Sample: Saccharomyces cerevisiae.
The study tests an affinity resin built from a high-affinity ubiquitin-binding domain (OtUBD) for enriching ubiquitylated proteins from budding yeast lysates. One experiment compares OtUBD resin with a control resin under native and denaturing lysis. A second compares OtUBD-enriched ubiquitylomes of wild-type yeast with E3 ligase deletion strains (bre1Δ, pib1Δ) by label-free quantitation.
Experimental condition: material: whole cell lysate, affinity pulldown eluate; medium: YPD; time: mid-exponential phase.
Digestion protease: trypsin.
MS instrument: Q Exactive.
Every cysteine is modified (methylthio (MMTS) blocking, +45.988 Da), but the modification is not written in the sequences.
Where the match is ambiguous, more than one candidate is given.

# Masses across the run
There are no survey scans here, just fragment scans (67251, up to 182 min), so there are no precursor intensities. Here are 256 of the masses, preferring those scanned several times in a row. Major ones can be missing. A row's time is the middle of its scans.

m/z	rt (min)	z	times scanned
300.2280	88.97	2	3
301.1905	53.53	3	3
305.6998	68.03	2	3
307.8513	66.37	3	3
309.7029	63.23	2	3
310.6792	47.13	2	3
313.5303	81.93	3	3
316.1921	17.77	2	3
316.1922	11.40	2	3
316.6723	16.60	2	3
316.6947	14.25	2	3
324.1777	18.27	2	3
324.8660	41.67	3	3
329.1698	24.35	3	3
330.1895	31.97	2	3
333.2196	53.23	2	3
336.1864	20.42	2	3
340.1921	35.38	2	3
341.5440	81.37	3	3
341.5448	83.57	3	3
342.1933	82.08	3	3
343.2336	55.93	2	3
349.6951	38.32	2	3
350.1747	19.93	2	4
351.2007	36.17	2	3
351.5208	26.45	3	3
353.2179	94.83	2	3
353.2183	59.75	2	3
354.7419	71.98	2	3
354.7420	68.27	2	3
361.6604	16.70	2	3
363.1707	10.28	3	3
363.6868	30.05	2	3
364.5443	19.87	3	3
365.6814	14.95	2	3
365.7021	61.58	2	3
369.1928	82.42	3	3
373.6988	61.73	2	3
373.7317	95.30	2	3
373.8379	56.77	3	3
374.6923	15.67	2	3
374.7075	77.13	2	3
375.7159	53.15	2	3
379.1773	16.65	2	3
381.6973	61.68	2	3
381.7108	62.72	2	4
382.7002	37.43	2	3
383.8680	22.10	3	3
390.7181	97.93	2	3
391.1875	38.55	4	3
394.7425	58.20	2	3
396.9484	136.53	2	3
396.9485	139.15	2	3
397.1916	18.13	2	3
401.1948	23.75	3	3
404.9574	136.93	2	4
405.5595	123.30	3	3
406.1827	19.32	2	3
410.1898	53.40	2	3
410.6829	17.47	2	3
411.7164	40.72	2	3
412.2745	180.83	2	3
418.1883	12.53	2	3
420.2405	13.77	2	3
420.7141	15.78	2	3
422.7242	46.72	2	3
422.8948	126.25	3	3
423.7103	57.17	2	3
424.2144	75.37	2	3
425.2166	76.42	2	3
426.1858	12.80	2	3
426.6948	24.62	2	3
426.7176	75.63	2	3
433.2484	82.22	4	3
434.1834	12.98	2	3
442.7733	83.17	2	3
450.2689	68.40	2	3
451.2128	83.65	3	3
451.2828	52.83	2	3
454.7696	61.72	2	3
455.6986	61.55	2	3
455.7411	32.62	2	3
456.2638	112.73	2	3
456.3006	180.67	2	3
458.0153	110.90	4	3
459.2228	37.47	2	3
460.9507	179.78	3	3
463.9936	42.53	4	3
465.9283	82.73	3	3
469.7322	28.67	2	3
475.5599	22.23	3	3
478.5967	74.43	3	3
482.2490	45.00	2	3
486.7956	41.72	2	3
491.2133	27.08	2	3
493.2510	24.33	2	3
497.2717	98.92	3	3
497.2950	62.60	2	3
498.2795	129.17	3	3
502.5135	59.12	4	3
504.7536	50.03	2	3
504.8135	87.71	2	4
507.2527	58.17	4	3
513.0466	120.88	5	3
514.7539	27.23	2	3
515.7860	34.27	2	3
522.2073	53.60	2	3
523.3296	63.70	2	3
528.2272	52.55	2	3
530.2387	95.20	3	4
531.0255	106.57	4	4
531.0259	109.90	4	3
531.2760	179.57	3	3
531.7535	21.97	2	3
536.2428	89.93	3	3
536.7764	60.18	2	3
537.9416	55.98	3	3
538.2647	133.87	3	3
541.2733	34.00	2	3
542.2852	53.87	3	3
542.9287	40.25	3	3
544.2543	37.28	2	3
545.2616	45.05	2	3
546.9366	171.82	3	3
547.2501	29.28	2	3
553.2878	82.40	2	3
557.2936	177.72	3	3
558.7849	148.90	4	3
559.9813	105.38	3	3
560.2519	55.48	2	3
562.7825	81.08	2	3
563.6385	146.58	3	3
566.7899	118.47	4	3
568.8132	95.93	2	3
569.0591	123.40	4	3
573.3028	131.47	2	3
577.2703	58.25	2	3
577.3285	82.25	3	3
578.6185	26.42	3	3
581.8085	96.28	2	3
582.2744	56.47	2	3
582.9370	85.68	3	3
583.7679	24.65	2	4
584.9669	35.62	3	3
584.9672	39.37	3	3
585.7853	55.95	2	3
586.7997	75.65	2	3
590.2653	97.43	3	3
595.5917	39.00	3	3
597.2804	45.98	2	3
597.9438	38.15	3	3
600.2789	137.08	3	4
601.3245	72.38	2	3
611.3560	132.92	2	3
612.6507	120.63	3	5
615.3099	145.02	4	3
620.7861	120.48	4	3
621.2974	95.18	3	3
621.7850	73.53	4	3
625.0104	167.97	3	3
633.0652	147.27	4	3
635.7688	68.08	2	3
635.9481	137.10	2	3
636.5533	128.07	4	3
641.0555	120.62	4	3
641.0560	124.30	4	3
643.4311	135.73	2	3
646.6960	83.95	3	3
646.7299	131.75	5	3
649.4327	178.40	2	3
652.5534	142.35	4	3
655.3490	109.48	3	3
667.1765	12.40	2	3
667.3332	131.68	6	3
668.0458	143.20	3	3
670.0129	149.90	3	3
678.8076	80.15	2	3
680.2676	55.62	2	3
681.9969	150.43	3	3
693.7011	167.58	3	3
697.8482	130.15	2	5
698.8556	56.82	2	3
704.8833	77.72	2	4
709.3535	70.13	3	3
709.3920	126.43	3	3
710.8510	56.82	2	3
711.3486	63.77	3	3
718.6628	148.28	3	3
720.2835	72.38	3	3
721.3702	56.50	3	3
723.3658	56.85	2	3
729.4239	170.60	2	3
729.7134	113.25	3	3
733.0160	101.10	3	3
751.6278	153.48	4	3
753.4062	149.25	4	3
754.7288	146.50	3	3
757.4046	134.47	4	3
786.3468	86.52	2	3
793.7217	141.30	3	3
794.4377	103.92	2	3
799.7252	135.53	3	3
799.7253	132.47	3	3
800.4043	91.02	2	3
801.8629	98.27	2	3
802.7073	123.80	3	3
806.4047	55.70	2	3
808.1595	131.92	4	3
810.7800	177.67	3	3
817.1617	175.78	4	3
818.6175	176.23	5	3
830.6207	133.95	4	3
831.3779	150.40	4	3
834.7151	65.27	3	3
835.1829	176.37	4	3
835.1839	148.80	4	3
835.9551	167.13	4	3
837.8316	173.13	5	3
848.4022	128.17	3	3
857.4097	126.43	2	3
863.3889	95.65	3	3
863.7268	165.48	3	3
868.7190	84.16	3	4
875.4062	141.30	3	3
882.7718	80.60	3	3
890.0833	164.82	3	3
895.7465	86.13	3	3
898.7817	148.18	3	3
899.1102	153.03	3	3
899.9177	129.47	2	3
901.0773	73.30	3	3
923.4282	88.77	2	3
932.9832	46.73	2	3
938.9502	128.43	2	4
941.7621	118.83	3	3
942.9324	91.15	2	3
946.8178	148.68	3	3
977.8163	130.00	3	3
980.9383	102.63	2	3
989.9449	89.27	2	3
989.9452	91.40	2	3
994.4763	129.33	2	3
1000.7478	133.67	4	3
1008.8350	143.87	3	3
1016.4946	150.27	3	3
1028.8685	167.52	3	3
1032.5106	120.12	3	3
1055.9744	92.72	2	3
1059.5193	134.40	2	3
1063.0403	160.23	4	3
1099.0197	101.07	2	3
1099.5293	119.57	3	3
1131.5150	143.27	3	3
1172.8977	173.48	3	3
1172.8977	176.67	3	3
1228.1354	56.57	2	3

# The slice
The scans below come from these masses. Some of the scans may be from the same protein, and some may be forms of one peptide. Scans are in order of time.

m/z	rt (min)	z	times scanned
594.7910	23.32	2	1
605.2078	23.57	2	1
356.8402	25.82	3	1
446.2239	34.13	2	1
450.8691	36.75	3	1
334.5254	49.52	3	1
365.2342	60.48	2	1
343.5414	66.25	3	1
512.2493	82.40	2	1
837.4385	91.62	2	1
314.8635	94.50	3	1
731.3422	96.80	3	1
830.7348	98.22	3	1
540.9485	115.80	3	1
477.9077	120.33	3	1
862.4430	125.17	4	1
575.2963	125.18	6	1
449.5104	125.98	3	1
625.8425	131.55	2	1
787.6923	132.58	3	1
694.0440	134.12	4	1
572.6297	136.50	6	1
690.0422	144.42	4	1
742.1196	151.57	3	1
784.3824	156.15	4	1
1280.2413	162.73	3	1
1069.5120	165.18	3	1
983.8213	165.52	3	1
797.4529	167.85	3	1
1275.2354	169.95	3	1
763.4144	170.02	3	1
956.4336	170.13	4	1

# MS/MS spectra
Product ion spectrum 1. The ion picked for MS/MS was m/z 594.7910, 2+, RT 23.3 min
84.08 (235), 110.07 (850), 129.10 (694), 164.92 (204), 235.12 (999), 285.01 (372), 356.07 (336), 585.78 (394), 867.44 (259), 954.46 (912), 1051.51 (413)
Assigned peaks:
m/z 110.07: imm(H)
m/z 235.12: b_2
m/z 585.78: precursor-H2O^2+
m/z 867.44: y_7
m/z 954.46: y_8
m/z 1051.51: y_9
Candidate: HPSESEHPIR
Match probability: 0.90
Protein: Nucleoporin NUP84 (NUP84, P52891)

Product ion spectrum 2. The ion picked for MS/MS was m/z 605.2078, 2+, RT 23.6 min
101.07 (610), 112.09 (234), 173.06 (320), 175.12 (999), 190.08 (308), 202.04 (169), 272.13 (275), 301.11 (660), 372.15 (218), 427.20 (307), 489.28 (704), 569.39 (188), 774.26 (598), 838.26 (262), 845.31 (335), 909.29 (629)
Assigned peaks:
m/z 101.07: imm(Q)
m/z 112.09: imm(R-NH3)
m/z 173.06: b_2
m/z 175.12: y_1
m/z 272.13: y_2-H2O
m/z 301.11: b_3
m/z 372.15: b_4
m/z 427.20: y_3
m/z 774.26: y_6-CH4SO
m/z 838.26: y_6
m/z 909.29: y_7
Candidate: DGQACM(+15.99)DHDR
Match probability: 0.99
Protein: Leucine--tRNA ligase, cytoplasmic (CDC60, P26637)

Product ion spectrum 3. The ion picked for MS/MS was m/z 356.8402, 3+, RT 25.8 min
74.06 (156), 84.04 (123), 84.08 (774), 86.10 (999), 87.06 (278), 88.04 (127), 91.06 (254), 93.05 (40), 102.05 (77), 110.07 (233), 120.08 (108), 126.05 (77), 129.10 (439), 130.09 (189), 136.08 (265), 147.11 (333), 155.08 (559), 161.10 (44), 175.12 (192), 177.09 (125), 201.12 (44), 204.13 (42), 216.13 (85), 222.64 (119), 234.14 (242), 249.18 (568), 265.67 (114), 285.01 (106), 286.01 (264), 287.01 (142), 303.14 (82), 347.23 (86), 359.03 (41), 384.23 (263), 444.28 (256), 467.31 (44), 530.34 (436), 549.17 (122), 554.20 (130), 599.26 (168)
Assigned peaks:
m/z 74.06: y_1^2+
m/z 84.08: imm(K-NH3)
m/z 86.10: imm(L/I)
m/z 87.06: a_1
m/z 88.04: imm(D)
m/z 110.07: imm(H)
m/z 129.10: y_1-H2O
m/z 130.09: y_1-NH3
m/z 147.11: y_1
m/z 216.13: y_2-H2O
m/z 222.64: y_4^2+
m/z 234.14: y_2
m/z 347.23: y_3
m/z 444.28: y_4
Candidate: NSGHNDPLSK
Match probability: 0.80
Protein: Protein KTI12 (KTI12, P34253), if the peptide is right

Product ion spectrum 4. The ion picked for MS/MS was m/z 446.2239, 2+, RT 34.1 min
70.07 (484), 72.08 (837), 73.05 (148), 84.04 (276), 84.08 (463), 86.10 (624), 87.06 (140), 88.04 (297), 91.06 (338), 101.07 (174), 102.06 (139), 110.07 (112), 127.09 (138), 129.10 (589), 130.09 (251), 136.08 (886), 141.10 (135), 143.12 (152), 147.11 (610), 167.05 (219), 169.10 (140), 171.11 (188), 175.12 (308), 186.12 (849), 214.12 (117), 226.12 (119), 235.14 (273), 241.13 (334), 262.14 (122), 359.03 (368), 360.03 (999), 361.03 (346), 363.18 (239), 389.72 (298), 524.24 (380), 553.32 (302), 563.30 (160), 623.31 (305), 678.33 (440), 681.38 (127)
Assigned peaks:
m/z 72.08: imm(V)
m/z 84.04: imm(E-H2O)
m/z 84.08: imm(K-NH3)
m/z 86.10: imm(L/I)
m/z 87.06: a_1
m/z 88.04: imm(D)
m/z 102.06: imm(E)
m/z 129.10: y_1-H2O
m/z 130.09: y_1-NH3
m/z 147.11: y_1
m/z 186.12: a_2
m/z 214.12: b_2
m/z 363.18: y_3
m/z 563.30: y_5
m/z 678.33: y_6
Candidate: NVDSLSEK
Match probability: 0.98
Protein: 20S rRNA accumulation protein 4 (TSR4, P25040)

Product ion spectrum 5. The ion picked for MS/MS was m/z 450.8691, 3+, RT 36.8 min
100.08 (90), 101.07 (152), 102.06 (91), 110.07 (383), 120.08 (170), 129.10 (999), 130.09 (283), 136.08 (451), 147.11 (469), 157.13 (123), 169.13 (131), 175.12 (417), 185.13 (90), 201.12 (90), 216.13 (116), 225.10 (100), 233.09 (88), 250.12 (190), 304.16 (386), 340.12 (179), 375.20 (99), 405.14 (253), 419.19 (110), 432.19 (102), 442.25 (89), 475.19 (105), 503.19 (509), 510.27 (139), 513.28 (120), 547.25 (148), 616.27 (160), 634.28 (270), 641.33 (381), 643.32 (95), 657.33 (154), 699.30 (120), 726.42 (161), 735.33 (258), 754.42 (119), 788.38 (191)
Assigned peaks:
m/z 101.07: imm(Q)
m/z 102.06: imm(E)
m/z 110.07: imm(H)
m/z 136.08: imm(Y)
m/z 175.12: y_1
m/z 225.10: b_2
m/z 304.16: y_2
m/z 340.12: b_3
m/z 419.19: y_3
m/z 475.19: a_4
m/z 503.19: b_4
m/z 616.27: b_5
m/z 634.28: y_5
m/z 699.30: b_6-H2O
m/z 735.33: y_6
Candidate: HSDYITSQDER
Match probability: 0.99
Protein: Protein KTI12 (KTI12, P34253)

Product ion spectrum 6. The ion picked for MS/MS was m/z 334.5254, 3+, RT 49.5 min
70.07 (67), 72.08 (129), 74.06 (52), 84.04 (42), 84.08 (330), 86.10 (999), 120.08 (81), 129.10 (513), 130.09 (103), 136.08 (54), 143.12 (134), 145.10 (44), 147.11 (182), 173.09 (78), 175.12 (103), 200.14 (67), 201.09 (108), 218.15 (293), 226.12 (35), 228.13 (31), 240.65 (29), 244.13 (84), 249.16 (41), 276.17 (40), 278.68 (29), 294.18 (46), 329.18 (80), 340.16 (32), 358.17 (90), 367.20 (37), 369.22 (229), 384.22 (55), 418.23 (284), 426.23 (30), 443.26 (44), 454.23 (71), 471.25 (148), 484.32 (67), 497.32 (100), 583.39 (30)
Assigned peaks:
m/z 74.06: y_1^2+
m/z 84.04: imm(E-H2O)
m/z 84.08: imm(K-NH3)
m/z 86.10: imm(L/I)
m/z 129.10: y_1-H2O
m/z 130.09: y_1-NH3
m/z 147.11: y_1
m/z 173.09: int AE-CO
m/z 200.14: y_2-H2O
m/z 201.09: int AE
m/z 218.15: y_2
m/z 226.12: b_2-H2O
m/z 228.13: int NL
m/z 244.13: b_2
m/z 329.18: y_3-H2O
m/z 340.16: b_3-H2O
m/z 358.17: b_3
m/z 418.23: y_4
m/z 443.26: a_4
m/z 454.23: b_4-NH3
m/z 471.25: b_4
Candidate: DKNLLAEAK
Match probability: 0.99
Protein: Leucine--tRNA ligase, cytoplasmic (CDC60, P26637)

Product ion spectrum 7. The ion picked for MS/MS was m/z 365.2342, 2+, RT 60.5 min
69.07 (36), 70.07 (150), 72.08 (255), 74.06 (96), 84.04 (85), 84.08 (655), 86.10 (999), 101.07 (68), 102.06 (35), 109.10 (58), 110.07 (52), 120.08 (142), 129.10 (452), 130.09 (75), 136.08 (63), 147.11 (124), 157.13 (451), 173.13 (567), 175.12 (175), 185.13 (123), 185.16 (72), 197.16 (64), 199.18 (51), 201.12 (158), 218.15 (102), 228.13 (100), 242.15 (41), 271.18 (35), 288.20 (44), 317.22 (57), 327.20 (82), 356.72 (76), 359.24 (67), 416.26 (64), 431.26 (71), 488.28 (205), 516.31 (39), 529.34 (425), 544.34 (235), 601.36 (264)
Assigned peaks:
m/z 84.04: imm(Q-NH3)
m/z 84.08: imm(K-NH3)
m/z 86.10: imm(L/I)
m/z 101.07: imm(Q)
m/z 129.10: y_1-H2O
m/z 130.09: y_1-NH3
m/z 147.11: y_1
m/z 271.18: b_3
m/z 356.72: precursor-NH3^2+
m/z 601.36: y_6
Candidate: KAAQALK
Match probability: 0.50
Other candidates: KAVGGLGK, probability 0.15; GKVNALK, probability 0.05
Protein: Leucine--tRNA ligase, cytoplasmic (CDC60, P26637), if the peptide is right

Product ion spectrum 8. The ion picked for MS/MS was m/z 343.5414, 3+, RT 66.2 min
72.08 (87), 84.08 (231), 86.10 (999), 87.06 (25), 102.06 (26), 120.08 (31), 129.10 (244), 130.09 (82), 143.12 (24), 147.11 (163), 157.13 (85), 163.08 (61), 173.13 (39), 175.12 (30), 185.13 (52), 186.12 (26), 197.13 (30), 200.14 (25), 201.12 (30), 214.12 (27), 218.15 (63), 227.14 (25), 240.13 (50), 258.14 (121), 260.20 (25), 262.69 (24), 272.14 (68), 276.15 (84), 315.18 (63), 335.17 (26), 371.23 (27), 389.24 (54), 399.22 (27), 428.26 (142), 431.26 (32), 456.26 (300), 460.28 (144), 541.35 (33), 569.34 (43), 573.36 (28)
Assigned peaks:
m/z 84.08: imm(K-NH3)
m/z 86.10: imm(L/I)
m/z 102.06: imm(E)
m/z 129.10: y_1-H2O
m/z 130.09: y_1-NH3
m/z 147.11: y_1
m/z 157.13: int AL-CO
m/z 185.13: int AL
m/z 258.14: y_2-H2O
m/z 272.14: b_2
m/z 276.15: y_2
m/z 315.18: a_3
m/z 371.23: y_3-H2O
m/z 389.24: y_3
m/z 428.26: a_4
m/z 456.26: b_4
m/z 460.28: y_4
m/z 541.35: a_5
m/z 569.34: b_5
m/z 573.36: y_5
Candidate: RDALIAIEK
Match probability: 0.99
Protein: Leucine--tRNA ligase, cytoplasmic (CDC60, P26637)

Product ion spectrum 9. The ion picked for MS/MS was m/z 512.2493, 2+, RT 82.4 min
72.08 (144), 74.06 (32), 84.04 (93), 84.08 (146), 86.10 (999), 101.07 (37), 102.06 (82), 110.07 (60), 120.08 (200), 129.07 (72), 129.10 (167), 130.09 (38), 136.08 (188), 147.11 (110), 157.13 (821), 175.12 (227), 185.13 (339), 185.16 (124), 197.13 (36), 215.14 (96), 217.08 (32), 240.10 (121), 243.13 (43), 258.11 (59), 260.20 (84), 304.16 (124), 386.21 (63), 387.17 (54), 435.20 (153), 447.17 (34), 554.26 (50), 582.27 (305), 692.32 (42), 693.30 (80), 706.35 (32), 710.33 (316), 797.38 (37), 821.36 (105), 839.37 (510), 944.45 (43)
Assigned peaks:
m/z 84.04: imm(E-H2O)
m/z 86.10: imm(L/I)
m/z 101.07: imm(Q)
m/z 102.06: imm(E)
m/z 120.08: imm(F)
m/z 157.13: a_2
m/z 175.12: y_1
m/z 185.13: b_2
m/z 215.14: int LE-CO
m/z 240.10: int EQ-H2O
m/z 243.13: int LE
m/z 258.11: int EQ
m/z 304.16: y_2
m/z 435.20: y_3
m/z 582.27: y_4
m/z 692.32: y_5-H2O
m/z 693.30: y_5-NH3
m/z 710.33: y_5
m/z 821.36: y_6-H2O
m/z 839.37: y_6
Candidate: ALEQFMER
Match probability: 0.99
Protein: Nucleoporin NUP84 (NUP84, P52891)

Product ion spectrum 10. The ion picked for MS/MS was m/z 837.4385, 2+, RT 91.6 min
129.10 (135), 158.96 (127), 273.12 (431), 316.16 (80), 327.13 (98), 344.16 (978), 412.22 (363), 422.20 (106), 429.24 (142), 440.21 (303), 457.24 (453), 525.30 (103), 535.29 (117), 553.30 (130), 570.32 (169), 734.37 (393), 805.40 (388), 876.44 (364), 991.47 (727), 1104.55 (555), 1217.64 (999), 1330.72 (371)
Assigned peaks:
m/z 129.10: y_1-H2O
m/z 273.12: b_3
m/z 316.16: a_4
m/z 327.13: b_4-NH3
m/z 344.16: b_4
m/z 429.24: a_5
m/z 440.21: b_5-NH3
m/z 457.24: b_5
m/z 553.30: b_6-NH3
m/z 570.32: b_6
m/z 734.37: y_7
m/z 805.40: y_8
m/z 876.44: y_9
m/z 991.47: y_10
m/z 1104.55: y_11
m/z 1217.64: y_12
m/z 1330.72: y_13
Candidate: TGNAILIDAAGNDTTVK
Match probability: 0.99
Protein: Origin recognition complex subunit 1 (ORC1, P54784)

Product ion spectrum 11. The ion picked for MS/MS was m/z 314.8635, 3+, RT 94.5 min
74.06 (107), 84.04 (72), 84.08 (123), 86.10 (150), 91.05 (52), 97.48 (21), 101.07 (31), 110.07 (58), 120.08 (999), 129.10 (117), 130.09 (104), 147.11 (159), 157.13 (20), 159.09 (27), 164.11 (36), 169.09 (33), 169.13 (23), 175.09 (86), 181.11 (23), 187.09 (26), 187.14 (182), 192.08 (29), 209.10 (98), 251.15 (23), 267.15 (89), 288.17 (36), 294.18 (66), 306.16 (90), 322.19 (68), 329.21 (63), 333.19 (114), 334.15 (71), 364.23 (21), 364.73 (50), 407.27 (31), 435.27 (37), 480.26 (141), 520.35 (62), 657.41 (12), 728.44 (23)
Assigned peaks:
m/z 74.06: y_1^2+
m/z 84.08: imm(K-NH3)
m/z 86.10: imm(L/I)
m/z 110.07: imm(H)
m/z 120.08: imm(F)
m/z 129.10: y_1-H2O
m/z 130.09: y_1-NH3
m/z 147.11: y_1
m/z 181.11: int AH-CO
m/z 187.14: a_2
m/z 209.10: int AH
m/z 251.15: int HL
m/z 294.18: y_2
m/z 322.19: int IAH
m/z 329.21: y_5^2+
m/z 364.23: int HLL
m/z 364.73: y_6^2+
m/z 435.27: int IAHL
m/z 520.35: y_4
m/z 657.41: y_5
m/z 728.44: y_6
Candidate: TIAHLLFK
Match probability: 0.99
Protein: Leucine--tRNA ligase, cytoplasmic (CDC60, P26637)

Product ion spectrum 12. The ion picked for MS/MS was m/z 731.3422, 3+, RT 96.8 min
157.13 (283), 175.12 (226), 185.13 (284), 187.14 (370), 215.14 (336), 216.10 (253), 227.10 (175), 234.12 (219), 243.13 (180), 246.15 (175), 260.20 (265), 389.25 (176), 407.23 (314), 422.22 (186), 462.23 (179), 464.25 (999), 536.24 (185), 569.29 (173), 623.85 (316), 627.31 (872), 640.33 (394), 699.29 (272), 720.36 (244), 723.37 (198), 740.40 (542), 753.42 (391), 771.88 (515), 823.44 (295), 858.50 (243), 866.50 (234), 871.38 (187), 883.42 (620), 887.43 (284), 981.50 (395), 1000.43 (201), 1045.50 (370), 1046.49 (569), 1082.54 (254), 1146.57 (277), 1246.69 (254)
Assigned peaks:
m/z 157.13: a_2
m/z 185.13: b_2
m/z 407.23: y_3
m/z 464.25: y_4
m/z 536.24: int YKED
m/z 627.31: y_5
m/z 720.36: b_6
m/z 723.37: y_6-NH3
m/z 740.40: y_6
m/z 883.42: b_7
m/z 887.43: y_7
m/z 981.50: y_9-CH4SO
m/z 1045.50: y_9
m/z 1046.49: b_8
m/z 1082.54: y_10-CH4SO
m/z 1146.57: y_10
Candidate: IAYKEDYYTGTM(+15.99)IYGPYK
Match probability: 0.90
Protein: Leucine--tRNA ligase, cytoplasmic (CDC60, P26637)

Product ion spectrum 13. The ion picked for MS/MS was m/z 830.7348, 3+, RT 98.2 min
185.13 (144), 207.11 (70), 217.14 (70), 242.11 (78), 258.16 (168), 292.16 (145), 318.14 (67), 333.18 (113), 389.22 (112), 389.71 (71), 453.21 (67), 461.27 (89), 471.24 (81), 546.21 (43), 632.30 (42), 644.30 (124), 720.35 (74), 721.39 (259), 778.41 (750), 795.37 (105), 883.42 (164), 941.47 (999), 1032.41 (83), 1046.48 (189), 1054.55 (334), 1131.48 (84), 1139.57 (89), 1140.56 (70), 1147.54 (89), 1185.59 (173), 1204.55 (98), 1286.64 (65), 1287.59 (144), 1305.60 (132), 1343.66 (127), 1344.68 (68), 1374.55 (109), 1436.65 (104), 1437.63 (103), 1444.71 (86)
Relative to scan 12, the neutral mass is about 298.18 Da heavier. Recurring here: scan 12's b_2, b_6, b_7 and b_8. Shifted by that mass: scan 12's y_7 to 1185.59 (y_10 here), y_9 to 1343.66 (y_12 here).
Assigned peaks:
m/z 185.13: b_2
m/z 292.16: int YK
m/z 318.14: int YGP
m/z 333.18: y_3
m/z 389.22: int PYK
m/z 389.71: y_7^2+
m/z 461.27: y_4
m/z 471.24: y_8^2+
m/z 644.30: b_11-H2O^2+
m/z 720.35: b_6
m/z 721.39: y_6
m/z 778.41: y_7
m/z 883.42: b_7
m/z 941.47: y_8
m/z 1046.48: b_8
m/z 1054.55: y_9
m/z 1147.54: b_9
m/z 1185.59: y_10
m/z 1204.55: b_10
m/z 1286.64: y_11
m/z 1287.59: b_11-H2O
m/z 1305.60: b_11
m/z 1343.66: y_12
m/z 1436.65: b_12
m/z 1444.71: y_13
Candidate: IAYKEDYYTGTMIYGPYKGEK
Match probability: 0.99
Protein: Leucine--tRNA ligase, cytoplasmic (CDC60, P26637)

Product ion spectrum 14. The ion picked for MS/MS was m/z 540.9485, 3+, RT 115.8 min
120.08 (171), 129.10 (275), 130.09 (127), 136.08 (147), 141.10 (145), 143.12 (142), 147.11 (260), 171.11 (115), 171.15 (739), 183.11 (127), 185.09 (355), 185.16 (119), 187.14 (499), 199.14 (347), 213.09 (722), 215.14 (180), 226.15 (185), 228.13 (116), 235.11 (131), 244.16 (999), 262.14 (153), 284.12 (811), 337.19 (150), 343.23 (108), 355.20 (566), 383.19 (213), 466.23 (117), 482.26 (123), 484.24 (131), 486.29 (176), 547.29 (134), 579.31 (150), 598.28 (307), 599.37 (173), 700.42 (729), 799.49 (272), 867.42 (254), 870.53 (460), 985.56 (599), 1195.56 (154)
Assigned peaks:
m/z 129.10: y_1-H2O
m/z 130.09: y_1-NH3
m/z 147.11: y_1
m/z 171.15: a_2
m/z 199.14: b_2
m/z 262.14: y_2
m/z 547.29: y_4
m/z 598.28: y_9^2+
m/z 1195.56: y_9
Candidate: VVLNPNNWHWVDK
Match probability: 0.90
Protein: Hsp90 co-chaperone HCH1 (HCH1, P53834)

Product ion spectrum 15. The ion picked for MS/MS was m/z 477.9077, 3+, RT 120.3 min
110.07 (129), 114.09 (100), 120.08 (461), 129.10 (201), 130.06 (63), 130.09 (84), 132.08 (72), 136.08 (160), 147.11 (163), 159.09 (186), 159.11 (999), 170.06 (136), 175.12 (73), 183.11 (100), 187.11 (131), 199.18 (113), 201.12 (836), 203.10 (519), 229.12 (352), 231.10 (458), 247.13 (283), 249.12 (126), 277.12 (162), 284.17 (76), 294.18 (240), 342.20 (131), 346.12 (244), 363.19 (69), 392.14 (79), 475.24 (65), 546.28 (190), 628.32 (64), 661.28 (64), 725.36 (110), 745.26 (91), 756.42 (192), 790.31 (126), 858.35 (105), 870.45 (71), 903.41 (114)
Assigned peaks:
m/z 110.07: imm(H)
m/z 120.08: imm(F)
m/z 136.08: imm(Y)
m/z 159.09: imm(W)
m/z 175.12: y_1
m/z 475.24: y_3
m/z 546.28: y_4
m/z 756.42: y_6
m/z 870.45: y_7
Candidate: WFEVNPLAHYR
Match probability: 0.90
Protein: Origin recognition complex subunit 1 (ORC1, P54784)

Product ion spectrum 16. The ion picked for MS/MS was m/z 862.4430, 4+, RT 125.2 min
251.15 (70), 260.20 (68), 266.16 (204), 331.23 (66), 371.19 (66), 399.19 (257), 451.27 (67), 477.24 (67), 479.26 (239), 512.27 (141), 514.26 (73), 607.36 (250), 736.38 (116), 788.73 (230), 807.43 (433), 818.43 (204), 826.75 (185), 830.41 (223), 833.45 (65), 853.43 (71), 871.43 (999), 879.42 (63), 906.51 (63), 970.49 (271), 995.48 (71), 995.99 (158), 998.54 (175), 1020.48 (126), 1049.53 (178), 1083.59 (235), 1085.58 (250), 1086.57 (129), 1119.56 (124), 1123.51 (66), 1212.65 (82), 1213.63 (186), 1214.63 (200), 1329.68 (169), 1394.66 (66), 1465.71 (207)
Assigned peaks:
m/z 251.15: int LH
m/z 266.16: int HK
m/z 451.27: a_4
m/z 477.24: y_8-NH3^2+
m/z 479.26: b_4
m/z 514.26: y_4
m/z 607.36: b_5
m/z 788.73: b_19^3+
m/z 807.43: y_7-CH4SO
m/z 833.45: b_7
m/z 853.43: y_7-H2O
m/z 871.43: y_7
m/z 906.51: y_8-CH4SO
m/z 970.49: y_8
m/z 995.48: y_16^2+
m/z 1049.53: b_17^2+
m/z 1083.59: y_9
m/z 1329.68: b_11
Candidate: DLLHKPEYYGIKPEWIDHEIVPIM(+15.99)HTEK
Match probability: 0.90
Protein: Leucine--tRNA ligase, cytoplasmic (CDC60, P26637)

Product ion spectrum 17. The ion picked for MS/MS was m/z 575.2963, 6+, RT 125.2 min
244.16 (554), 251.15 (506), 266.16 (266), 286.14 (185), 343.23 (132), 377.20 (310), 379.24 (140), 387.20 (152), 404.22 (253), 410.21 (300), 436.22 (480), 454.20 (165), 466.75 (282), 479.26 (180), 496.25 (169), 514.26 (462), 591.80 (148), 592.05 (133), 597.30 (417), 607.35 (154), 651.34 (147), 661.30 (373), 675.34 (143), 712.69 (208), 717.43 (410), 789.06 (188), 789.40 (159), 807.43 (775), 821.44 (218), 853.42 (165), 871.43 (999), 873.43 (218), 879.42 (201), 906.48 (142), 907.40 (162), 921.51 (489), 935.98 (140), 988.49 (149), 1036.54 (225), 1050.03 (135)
Same neutral mass as scan 16, in a different charge state and at about the same time. Shared peaks include scan 16's b_4, b_5, y_4 and y_7.
Assigned peaks:
m/z 377.20: y_3
m/z 379.24: int LHK
m/z 387.20: b_9^3+
m/z 404.22: y_7-CH4SO^2+
m/z 436.22: y_7^2+
m/z 479.26: b_4
m/z 496.25: y_4-H2O
m/z 514.26: y_4
m/z 597.30: y_5-CH4SO
m/z 607.35: b_5
m/z 661.30: y_5
m/z 675.34: y_11^2+
m/z 789.40: y_13^2+
m/z 807.43: y_7-CH4SO
m/z 853.42: y_7-H2O
m/z 871.43: y_7
m/z 873.43: y_14-H2O^2+
Candidate: DLLHKPEYYGIKPEWIDHEIVPIM(+15.99)HTEK
Match probability: 0.90
Protein: Leucine--tRNA ligase, cytoplasmic (CDC60, P26637)

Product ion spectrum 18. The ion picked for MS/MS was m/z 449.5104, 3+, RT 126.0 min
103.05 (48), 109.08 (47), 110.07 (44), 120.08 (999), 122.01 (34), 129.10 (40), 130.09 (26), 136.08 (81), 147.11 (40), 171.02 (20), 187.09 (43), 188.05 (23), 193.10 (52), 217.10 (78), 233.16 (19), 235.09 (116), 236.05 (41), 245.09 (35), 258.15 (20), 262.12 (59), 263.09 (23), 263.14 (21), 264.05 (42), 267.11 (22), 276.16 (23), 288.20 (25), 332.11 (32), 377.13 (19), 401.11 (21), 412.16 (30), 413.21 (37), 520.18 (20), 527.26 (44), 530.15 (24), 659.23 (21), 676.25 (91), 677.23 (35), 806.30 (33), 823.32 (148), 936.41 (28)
Assigned peaks:
m/z 110.07: imm(H)
m/z 120.08: imm(F)
m/z 129.10: y_1-H2O
m/z 130.09: y_1-NH3
m/z 147.11: y_1
m/z 235.09: int CL-CO
m/z 236.05: int NC-CO
m/z 245.09: b_2-NH3
m/z 258.15: y_2-H2O
m/z 262.12: b_2
m/z 263.09: int CL
m/z 264.05: int NC
m/z 267.11: int HE
m/z 276.16: y_2
m/z 377.13: int NCL
m/z 401.11: int CNH
m/z 412.16: y_6^2+
m/z 413.21: y_3
m/z 527.26: y_4
m/z 530.15: int CNHE
m/z 659.23: y_5-NH3
m/z 676.25: y_5
m/z 806.30: y_6-NH3
m/z 823.32: y_6
m/z 936.41: y_7
Candidate: FNCLFCNHEK
Match probability: 0.99
Protein: Transcription elongation factor 1 (ELF1, P36053)

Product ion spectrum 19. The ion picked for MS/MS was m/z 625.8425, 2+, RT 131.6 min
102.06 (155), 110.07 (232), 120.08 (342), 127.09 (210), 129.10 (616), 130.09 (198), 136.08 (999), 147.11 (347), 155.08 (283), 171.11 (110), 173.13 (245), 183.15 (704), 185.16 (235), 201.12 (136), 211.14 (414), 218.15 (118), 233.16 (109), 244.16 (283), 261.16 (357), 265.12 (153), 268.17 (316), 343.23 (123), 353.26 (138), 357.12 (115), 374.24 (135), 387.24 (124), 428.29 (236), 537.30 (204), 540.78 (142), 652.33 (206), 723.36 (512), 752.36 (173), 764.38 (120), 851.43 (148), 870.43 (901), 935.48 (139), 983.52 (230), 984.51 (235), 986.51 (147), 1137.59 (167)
Assigned peaks:
m/z 120.08: imm(F)
m/z 127.09: int GP-CO
m/z 129.10: y_1-H2O
m/z 130.09: y_1-NH3
m/z 136.08: imm(Y)
m/z 147.11: y_1
m/z 155.08: int GP
m/z 171.11: b_2
m/z 183.15: int PL-CO
m/z 211.14: int PL
m/z 261.16: y_2
m/z 268.17: b_3
m/z 374.24: y_3
m/z 537.30: y_4
m/z 540.78: y_9^2+
m/z 652.33: y_5
m/z 723.36: y_6
m/z 870.43: y_7
m/z 983.52: y_8
m/z 1137.59: y_10
Candidate: IGPLFADYLNK
Match probability: 0.99
Protein: Protein KTI12 (KTI12, P34253)

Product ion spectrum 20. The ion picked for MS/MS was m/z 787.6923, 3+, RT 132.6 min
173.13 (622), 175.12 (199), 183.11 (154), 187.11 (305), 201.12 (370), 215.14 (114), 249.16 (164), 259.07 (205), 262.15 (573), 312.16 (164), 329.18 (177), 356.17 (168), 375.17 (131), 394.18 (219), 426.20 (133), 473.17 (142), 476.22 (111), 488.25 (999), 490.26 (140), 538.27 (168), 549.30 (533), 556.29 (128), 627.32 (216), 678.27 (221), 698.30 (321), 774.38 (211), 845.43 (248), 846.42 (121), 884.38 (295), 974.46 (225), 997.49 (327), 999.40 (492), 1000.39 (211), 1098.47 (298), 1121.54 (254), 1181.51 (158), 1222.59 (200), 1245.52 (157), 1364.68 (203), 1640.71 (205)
Assigned peaks: no ion series assigned
Candidate: no peptide assigned

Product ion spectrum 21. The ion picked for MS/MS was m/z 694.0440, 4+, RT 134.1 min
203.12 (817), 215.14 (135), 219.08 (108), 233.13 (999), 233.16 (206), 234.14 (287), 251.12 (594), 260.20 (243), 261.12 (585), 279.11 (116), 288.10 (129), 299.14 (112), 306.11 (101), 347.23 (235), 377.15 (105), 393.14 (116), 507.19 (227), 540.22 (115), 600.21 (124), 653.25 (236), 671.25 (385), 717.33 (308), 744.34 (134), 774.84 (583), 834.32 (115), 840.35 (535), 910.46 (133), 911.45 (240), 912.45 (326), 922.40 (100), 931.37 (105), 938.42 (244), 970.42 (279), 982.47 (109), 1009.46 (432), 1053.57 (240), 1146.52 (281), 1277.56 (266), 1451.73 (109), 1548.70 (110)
Assigned peaks:
m/z 215.14: int TL
m/z 219.08: int MS
m/z 233.13: int YP-CO
m/z 234.14: y_2
m/z 251.12: a_2
m/z 261.12: int YP
m/z 279.11: b_2
m/z 288.10: int MSS-H2O
m/z 306.11: int MSS
m/z 347.23: y_3
m/z 393.14: int SSM(+15.99)A
m/z 507.19: int PYMN(+0.98)
m/z 600.21: b_5
m/z 653.25: b_6-H2O
m/z 671.25: b_6
m/z 717.33: y_13^2+
m/z 744.34: y_6
m/z 774.84: y_14^2+
m/z 834.32: b_7
m/z 840.35: y_15^2+
m/z 931.37: b_8
m/z 938.42: y_8
m/z 970.42: y_17^2+
m/z 1009.46: y_9
m/z 1146.52: y_10
m/z 1277.56: y_11
m/z 1548.70: y_14
Candidate: FMSSM(+15.99)AYPYMN(+0.98)GVMHAGHCFTLSK
Match probability: 0.90
Other candidates: FM(+15.99)SSMAYPYMN(+0.98)GVMHAGHCFTLSK, probability 0.10
Protein: Leucine--tRNA ligase, cytoplasmic (CDC60, P26637)

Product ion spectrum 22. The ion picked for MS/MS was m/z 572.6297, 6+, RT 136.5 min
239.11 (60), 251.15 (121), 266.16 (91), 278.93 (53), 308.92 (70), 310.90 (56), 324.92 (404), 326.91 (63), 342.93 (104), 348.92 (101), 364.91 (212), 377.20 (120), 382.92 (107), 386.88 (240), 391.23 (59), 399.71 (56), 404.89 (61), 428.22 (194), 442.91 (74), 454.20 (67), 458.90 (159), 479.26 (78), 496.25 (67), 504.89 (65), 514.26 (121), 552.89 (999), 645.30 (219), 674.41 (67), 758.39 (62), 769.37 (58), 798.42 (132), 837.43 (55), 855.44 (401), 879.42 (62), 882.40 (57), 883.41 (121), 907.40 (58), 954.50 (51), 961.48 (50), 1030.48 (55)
Against scan 17, this peptide measures about 16.00 Da lighter. Recurring here: scan 17's b_4, y_3 and y_4. Moved by the same mass, divided by the ion's charge: scan 17's y_5 to 645.30, y_7 to 855.44, y_7^2+ to 428.22.
Assigned peaks:
m/z 377.20: y_3
m/z 428.22: y_7^2+
m/z 479.26: b_4
m/z 496.25: y_4-H2O
m/z 514.26: y_4
m/z 645.30: y_5
m/z 758.39: y_6
m/z 837.43: y_7-H2O
m/z 855.44: y_7
m/z 954.50: y_8
Candidate: DLLHKPEYYGIKPEWIDHEIVPIMHTEK
Match probability: 0.90
Protein: Leucine--tRNA ligase, cytoplasmic (CDC60, P26637)

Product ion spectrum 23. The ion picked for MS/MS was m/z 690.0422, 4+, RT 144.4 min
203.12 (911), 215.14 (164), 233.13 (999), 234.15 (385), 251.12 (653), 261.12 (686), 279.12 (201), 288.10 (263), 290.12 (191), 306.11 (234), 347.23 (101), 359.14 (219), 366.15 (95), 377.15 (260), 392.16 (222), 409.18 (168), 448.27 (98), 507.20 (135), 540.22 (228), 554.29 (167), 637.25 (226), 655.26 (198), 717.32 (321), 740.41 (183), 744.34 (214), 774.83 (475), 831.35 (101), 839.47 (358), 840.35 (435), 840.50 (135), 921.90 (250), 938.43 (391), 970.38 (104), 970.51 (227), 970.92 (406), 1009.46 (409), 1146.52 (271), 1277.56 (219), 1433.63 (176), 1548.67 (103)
Relative to scan 21, the neutral mass is about 16.01 Da lighter. Recurring here: that scan's y_8, y_9, y_10, y_11, y_13^2+, y_14, y_14^2+ and y_15^2+. Shifted by that mass: scan 21's b_6 to 655.26.
Assigned peaks:
m/z 215.14: int TL
m/z 233.13: int YP-CO
m/z 234.15: y_2
m/z 251.12: a_2
m/z 261.12: int YP
m/z 279.12: b_2
m/z 288.10: int MSS-H2O
m/z 290.12: int SMA
m/z 306.11: int MSS
m/z 347.23: y_3
m/z 366.15: b_3
m/z 377.15: int SSMA
m/z 392.16: int PYM
m/z 448.27: y_4
m/z 637.25: b_6-H2O
m/z 655.26: b_6
m/z 717.32: y_13^2+
m/z 744.34: y_6
m/z 774.83: y_14^2+
m/z 831.35: y_15-H2O^2+
m/z 840.35: y_15^2+
m/z 921.90: y_16^2+
m/z 938.43: y_8
m/z 1009.46: y_9
m/z 1146.52: y_10
m/z 1277.56: y_11
m/z 1433.63: y_13
m/z 1548.67: y_14
Candidate: FMSSMAYPYMN(+0.98)GVMHAGHCFTLSK
Match probability: 0.99
Protein: Leucine--tRNA ligase, cytoplasmic (CDC60, P26637)

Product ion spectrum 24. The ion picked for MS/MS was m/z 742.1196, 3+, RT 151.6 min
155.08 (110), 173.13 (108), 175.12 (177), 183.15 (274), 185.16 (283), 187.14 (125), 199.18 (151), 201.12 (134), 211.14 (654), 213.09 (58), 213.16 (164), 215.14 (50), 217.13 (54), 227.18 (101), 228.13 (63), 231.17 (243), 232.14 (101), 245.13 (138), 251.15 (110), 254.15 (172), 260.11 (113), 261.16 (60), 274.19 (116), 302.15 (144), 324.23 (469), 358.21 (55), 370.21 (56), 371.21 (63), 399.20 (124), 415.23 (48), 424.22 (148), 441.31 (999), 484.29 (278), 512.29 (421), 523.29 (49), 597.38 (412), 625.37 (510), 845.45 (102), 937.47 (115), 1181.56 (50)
Assigned peaks: no ion series assigned
Candidate: unassigned

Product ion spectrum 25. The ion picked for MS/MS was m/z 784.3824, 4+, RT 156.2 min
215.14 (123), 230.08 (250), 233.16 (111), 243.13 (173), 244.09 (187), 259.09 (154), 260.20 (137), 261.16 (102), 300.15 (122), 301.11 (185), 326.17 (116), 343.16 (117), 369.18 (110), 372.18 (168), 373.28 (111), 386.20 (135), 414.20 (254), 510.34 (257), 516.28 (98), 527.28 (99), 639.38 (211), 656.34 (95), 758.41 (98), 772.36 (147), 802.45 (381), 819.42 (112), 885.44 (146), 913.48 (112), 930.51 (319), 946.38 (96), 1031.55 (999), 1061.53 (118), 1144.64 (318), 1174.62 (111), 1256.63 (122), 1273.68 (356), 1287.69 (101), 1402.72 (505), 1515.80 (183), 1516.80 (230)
Assigned peaks:
m/z 215.14: int IT
m/z 230.08: int DN
m/z 233.16: int FL-CO
m/z 243.13: int LE
m/z 244.09: int EN
m/z 259.09: int EE
m/z 260.20: y_2
m/z 261.16: int FL
m/z 300.15: b_3
m/z 301.11: int ADN
m/z 343.16: int DNI
m/z 372.18: int LEE
m/z 373.28: y_3
m/z 386.20: a_4
m/z 414.20: b_4
m/z 510.34: y_4
m/z 516.28: y_8^2+
m/z 527.28: b_5
m/z 639.38: y_5
m/z 758.41: y_12^2+
m/z 802.45: y_6
m/z 913.48: y_7-NH3
m/z 930.51: y_7
m/z 1031.55: y_8
m/z 1144.64: y_9
m/z 1273.68: y_10
m/z 1402.72: y_11
m/z 1515.80: y_12
m/z 1516.80: y_12 iso1
Candidate: IADNISKDENEDQFLEEITQYEHLIK
Match probability: 0.99
Protein: Nucleoporin NUP84 (NUP84, P52891)

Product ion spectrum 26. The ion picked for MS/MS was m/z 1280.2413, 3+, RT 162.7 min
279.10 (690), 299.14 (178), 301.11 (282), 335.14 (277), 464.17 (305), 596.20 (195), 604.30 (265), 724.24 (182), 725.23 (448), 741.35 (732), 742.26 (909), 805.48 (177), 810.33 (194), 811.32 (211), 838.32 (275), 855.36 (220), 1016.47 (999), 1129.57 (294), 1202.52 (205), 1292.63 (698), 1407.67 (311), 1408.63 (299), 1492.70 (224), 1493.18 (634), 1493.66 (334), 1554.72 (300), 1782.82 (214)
Assigned peaks:
m/z 279.10: b_2
m/z 301.11: int GNE
m/z 335.14: int YGN
m/z 464.17: int YGNE
m/z 596.20: b_5-NH3
m/z 604.30: y_5
m/z 724.24: b_6-H2O
m/z 725.23: b_6-NH3
m/z 741.35: y_6
m/z 742.26: b_6
m/z 838.32: b_7-NH3
m/z 855.36: b_7
m/z 1016.47: y_8
m/z 1129.57: y_9
m/z 1292.63: b_12
m/z 1407.67: y_11
m/z 1492.70: y_26^2+
m/z 1554.72: y_12
m/z 1782.82: y_14
Candidate: DYYGNEIGPLGISADQM(+15.99)TDEVFDYIFQHQDDVK
Match probability: 0.90
Protein: Leucine--tRNA ligase, cytoplasmic (CDC60, P26637)

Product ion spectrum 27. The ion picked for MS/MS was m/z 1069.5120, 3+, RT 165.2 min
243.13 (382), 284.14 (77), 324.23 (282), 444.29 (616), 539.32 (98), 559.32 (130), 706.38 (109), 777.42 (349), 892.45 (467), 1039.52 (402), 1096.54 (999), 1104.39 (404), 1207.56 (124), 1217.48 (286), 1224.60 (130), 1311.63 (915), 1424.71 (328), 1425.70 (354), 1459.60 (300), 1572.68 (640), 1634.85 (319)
Assigned peaks:
m/z 243.13: b_2
m/z 324.23: int IPI
m/z 444.29: y_4
m/z 539.32: int PILSQ
m/z 559.32: y_5
m/z 706.38: y_6
m/z 777.42: y_7
m/z 892.45: y_8
m/z 1039.52: y_9
m/z 1096.54: y_10
m/z 1224.60: y_11
m/z 1311.63: y_12
m/z 1424.71: y_13
m/z 1425.70: y_13 iso1
m/z 1459.60: b_12
m/z 1572.68: b_13
m/z 1634.85: y_15
Candidate: LEIPEFM(+15.99)HDESDIPILSQGFDAFDGLVR
Match probability: 0.90
Protein: Hsp90 co-chaperone HCH1 (HCH1, P53834)

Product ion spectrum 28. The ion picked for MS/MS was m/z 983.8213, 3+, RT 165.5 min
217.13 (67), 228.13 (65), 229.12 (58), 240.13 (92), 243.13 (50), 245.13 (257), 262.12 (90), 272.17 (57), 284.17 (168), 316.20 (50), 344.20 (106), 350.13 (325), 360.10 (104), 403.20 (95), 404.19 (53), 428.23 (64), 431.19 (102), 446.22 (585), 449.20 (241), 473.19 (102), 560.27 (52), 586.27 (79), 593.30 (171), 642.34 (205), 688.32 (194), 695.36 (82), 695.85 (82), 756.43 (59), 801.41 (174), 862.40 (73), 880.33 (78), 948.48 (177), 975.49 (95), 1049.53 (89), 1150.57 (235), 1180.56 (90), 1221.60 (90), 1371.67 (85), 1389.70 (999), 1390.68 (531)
Assigned peaks:
m/z 228.13: int VQ
m/z 229.12: int ID
m/z 240.13: int PAA
m/z 243.13: int EL
m/z 284.17: y_2
m/z 350.13: b_3
m/z 360.10: int DDE
m/z 428.23: int QWL
m/z 431.19: b_4-H2O
m/z 449.20: b_4
m/z 473.19: int IDDE
m/z 688.32: y_6
m/z 695.36: y_13^2+
m/z 801.41: y_7
m/z 862.40: b_7
m/z 948.48: y_8
m/z 975.49: b_8
m/z 1049.53: y_9
m/z 1150.57: y_10
m/z 1221.60: y_11
m/z 1371.67: y_13-H2O
m/z 1389.70: y_13
Candidate: EGYVVQWLIDDELPAATTFISTTDHK
Match probability: 0.90
Protein: Transmembrane 9 superfamily member 3 (TMN3, P40071)

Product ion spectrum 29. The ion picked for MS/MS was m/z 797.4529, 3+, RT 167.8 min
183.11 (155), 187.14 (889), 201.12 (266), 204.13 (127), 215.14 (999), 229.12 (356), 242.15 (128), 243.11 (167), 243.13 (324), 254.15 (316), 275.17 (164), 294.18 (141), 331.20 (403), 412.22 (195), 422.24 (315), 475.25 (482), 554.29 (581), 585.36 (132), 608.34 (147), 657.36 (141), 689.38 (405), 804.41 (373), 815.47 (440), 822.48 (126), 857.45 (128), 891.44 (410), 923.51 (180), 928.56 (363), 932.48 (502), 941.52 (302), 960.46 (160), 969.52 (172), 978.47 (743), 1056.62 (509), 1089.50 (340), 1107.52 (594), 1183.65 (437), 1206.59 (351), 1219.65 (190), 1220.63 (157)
Assigned peaks:
m/z 585.36: b_10^2+
m/z 657.36: y_5
m/z 815.47: b_7
m/z 928.56: b_8
m/z 932.48: y_7
m/z 1056.62: b_9
m/z 1219.65: y_10
Candidate: YVRPLSVLQLSSLFQSFYIK isolated at M+2
Match probability: 0.90
Protein: Protein MUK1 (MUK1, Q02866)

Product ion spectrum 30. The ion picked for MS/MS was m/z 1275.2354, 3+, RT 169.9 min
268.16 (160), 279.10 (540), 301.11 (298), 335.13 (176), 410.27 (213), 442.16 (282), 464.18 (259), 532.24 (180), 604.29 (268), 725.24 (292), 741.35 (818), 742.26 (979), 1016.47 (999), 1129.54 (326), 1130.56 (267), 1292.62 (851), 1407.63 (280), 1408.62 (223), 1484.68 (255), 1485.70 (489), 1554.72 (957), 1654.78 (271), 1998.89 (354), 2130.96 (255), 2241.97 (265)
Assigned peaks:
m/z 268.16: int IGP
m/z 279.10: b_2
m/z 301.11: int GNE
m/z 335.13: int YGN
m/z 442.16: b_3
m/z 464.18: int YGNE
m/z 604.29: y_5
m/z 725.24: b_6-NH3
m/z 741.35: y_6
m/z 742.26: b_6
m/z 1016.47: y_8
m/z 1292.62: b_12
m/z 1407.63: y_11
m/z 1484.68: y_26^2+
m/z 1554.72: y_12
m/z 1998.89: y_16
Candidate: DYYGNEIGPLGISADQMTDEVFDYIFQHQDDVK isolated at M+1
Match probability: 0.70
Other candidates: DYYGN(+0.98)EIGPLGISADQMTDEVFDYIFQHQDDVK, probability 0.15
Protein: Leucine--tRNA ligase, cytoplasmic (CDC60, P26637)

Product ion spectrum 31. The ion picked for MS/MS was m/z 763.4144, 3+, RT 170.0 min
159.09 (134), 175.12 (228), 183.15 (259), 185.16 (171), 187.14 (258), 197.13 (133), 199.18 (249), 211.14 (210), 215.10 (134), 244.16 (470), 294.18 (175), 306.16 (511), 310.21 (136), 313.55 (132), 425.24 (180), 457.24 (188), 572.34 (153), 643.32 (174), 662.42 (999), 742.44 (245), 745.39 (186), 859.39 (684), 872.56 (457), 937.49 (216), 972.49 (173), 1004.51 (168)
Assigned peaks:
m/z 159.09: imm(W)
m/z 183.15: int PL-CO
m/z 197.13: a_2
m/z 211.14: int PL
m/z 215.10: int VD
m/z 294.18: y_2
m/z 310.21: int PLV
m/z 425.24: int PLVD
m/z 457.24: y_3
m/z 643.32: y_4
m/z 662.42: b_6
m/z 742.44: b_7-NH3
m/z 859.39: y_6
m/z 872.56: b_8
m/z 972.49: y_7
Candidate: (-17.03)-QLKPLVPLVDETLSEWYFK
Match probability: 0.90
Protein: Histone deacetylase HDA1 (HDA1, P53973)

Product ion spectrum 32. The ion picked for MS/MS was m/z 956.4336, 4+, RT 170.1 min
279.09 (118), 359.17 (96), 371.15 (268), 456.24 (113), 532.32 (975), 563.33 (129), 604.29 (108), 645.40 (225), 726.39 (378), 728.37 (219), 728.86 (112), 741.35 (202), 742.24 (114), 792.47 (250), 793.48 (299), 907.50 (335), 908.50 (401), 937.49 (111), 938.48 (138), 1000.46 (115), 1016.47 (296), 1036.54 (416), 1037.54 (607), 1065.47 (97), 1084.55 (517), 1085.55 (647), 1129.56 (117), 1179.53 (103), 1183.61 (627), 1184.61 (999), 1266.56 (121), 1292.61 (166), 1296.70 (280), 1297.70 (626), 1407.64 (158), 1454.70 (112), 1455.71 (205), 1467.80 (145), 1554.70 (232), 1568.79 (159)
Compared with scan 26, the neutral mass is about 16.00 Da lighter. Recurring here: scan 26's b_2, b_12, y_5, y_6, y_8, y_9, y_11 and y_12.
Assigned peaks:
m/z 279.09: b_2
m/z 604.29: y_5
m/z 741.35: y_6
m/z 1016.47: y_8
m/z 1065.47: y_17^2+
m/z 1129.56: y_9
m/z 1179.53: b_11
m/z 1292.61: b_12
m/z 1407.64: y_11
m/z 1554.70: y_12
Candidate: DYYGNEIGPLGISADQMTDEVFDYIFQHQDDVK
Match probability: 0.90
Protein: Leucine--tRNA ligase, cytoplasmic (CDC60, P26637)

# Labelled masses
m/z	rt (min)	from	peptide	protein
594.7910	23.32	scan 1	HPSESEHPIR	NUP84
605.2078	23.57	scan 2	DGQACM(+15.99)DHDR	CDC60
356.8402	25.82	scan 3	NSGHNDPLSK (uncertain)	KTI12, if the peptide is right
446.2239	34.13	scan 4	NVDSLSEK	TSR4
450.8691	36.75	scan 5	HSDYITSQDER	KTI12
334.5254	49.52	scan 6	DKNLLAEAK	CDC60
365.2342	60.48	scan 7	KAAQALK (only a guess)	CDC60, if the peptide is right
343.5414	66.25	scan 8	RDALIAIEK	CDC60
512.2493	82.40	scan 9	ALEQFMER	NUP84
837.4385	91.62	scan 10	TGNAILIDAAGNDTTVK	ORC1
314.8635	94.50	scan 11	TIAHLLFK	CDC60
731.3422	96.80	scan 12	IAYKEDYYTGTM(+15.99)IYGPYK	CDC60
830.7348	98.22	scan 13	IAYKEDYYTGTMIYGPYKGEK	CDC60
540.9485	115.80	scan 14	VVLNPNNWHWVDK	HCH1
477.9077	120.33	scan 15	WFEVNPLAHYR	ORC1
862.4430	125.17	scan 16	DLLHKPEYYGIKPEWIDHEIVPIM(+15.99)HTEK	CDC60
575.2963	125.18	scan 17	DLLHKPEYYGIKPEWIDHEIVPIM(+15.99)HTEK	CDC60
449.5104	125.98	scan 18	FNCLFCNHEK	ELF1
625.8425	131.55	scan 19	IGPLFADYLNK	KTI12
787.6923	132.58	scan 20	unknown	-
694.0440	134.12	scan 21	FMSSM(+15.99)AYPYMN(+0.98)GVMHAGHCFTLSK (site uncertain)	CDC60
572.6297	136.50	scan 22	DLLHKPEYYGIKPEWIDHEIVPIMHTEK	CDC60
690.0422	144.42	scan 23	FMSSMAYPYMN(+0.98)GVMHAGHCFTLSK	CDC60
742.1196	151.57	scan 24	unknown	-
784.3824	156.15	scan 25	IADNISKDENEDQFLEEITQYEHLIK	NUP84
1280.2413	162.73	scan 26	DYYGNEIGPLGISADQM(+15.99)TDEVFDYIFQHQDDVK	CDC60
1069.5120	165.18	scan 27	LEIPEFM(+15.99)HDESDIPILSQGFDAFDGLVR	HCH1
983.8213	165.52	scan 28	EGYVVQWLIDDELPAATTFISTTDHK	TMN3
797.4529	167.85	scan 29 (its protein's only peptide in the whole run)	YVRPLSVLQLSSLFQSFYIK isolated at M+2	MUK1 (rests on one peptide)
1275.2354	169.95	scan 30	DYYGNEIGPLGISADQMTDEVFDYIFQHQDDVK isolated at M+1 (uncertain)	CDC60
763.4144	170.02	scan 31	(-17.03)-QLKPLVPLVDETLSEWYFK	HDA1
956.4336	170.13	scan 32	DYYGNEIGPLGISADQMTDEVFDYIFQHQDDVK	CDC60

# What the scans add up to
- Scans 1, 9 and 25: 3 peptides of Nucleoporin NUP84 (NUP84, P52891). These scans cover residues 335-344, 545-552 and 567-592 of its 726 residues.
- Scans 2, 6, 8, 11, 12, 13, 16, 17, 21, 22, 23, 26, 30 and 32: 9 peptides of Leucine--tRNA ligase, cytoplasmic (CDC60, P26637). These scans cover residues 13-21, 59-82, 258-267, 425-452, 472-480, 482-502 and 621-661 of its 1090 residues. Scan 7 may belong here too.
- Scans 5 and 19: 2 peptides of Protein KTI12 (KTI12, P34253). These scans cover residues 52-62 and 300-310 of its 313 residues. Scan 3 may belong here too.
- Scans 10 and 15: 2 peptides of Origin recognition complex subunit 1 (ORC1, P54784). These scans cover residues 93-103 and 654-670 of its 914 residues.
- Scans 14 and 27: 2 peptides of Hsp90 co-chaperone HCH1 (HCH1, P53834). These scans cover residues 2-14 and 98-125 of its 153 residues.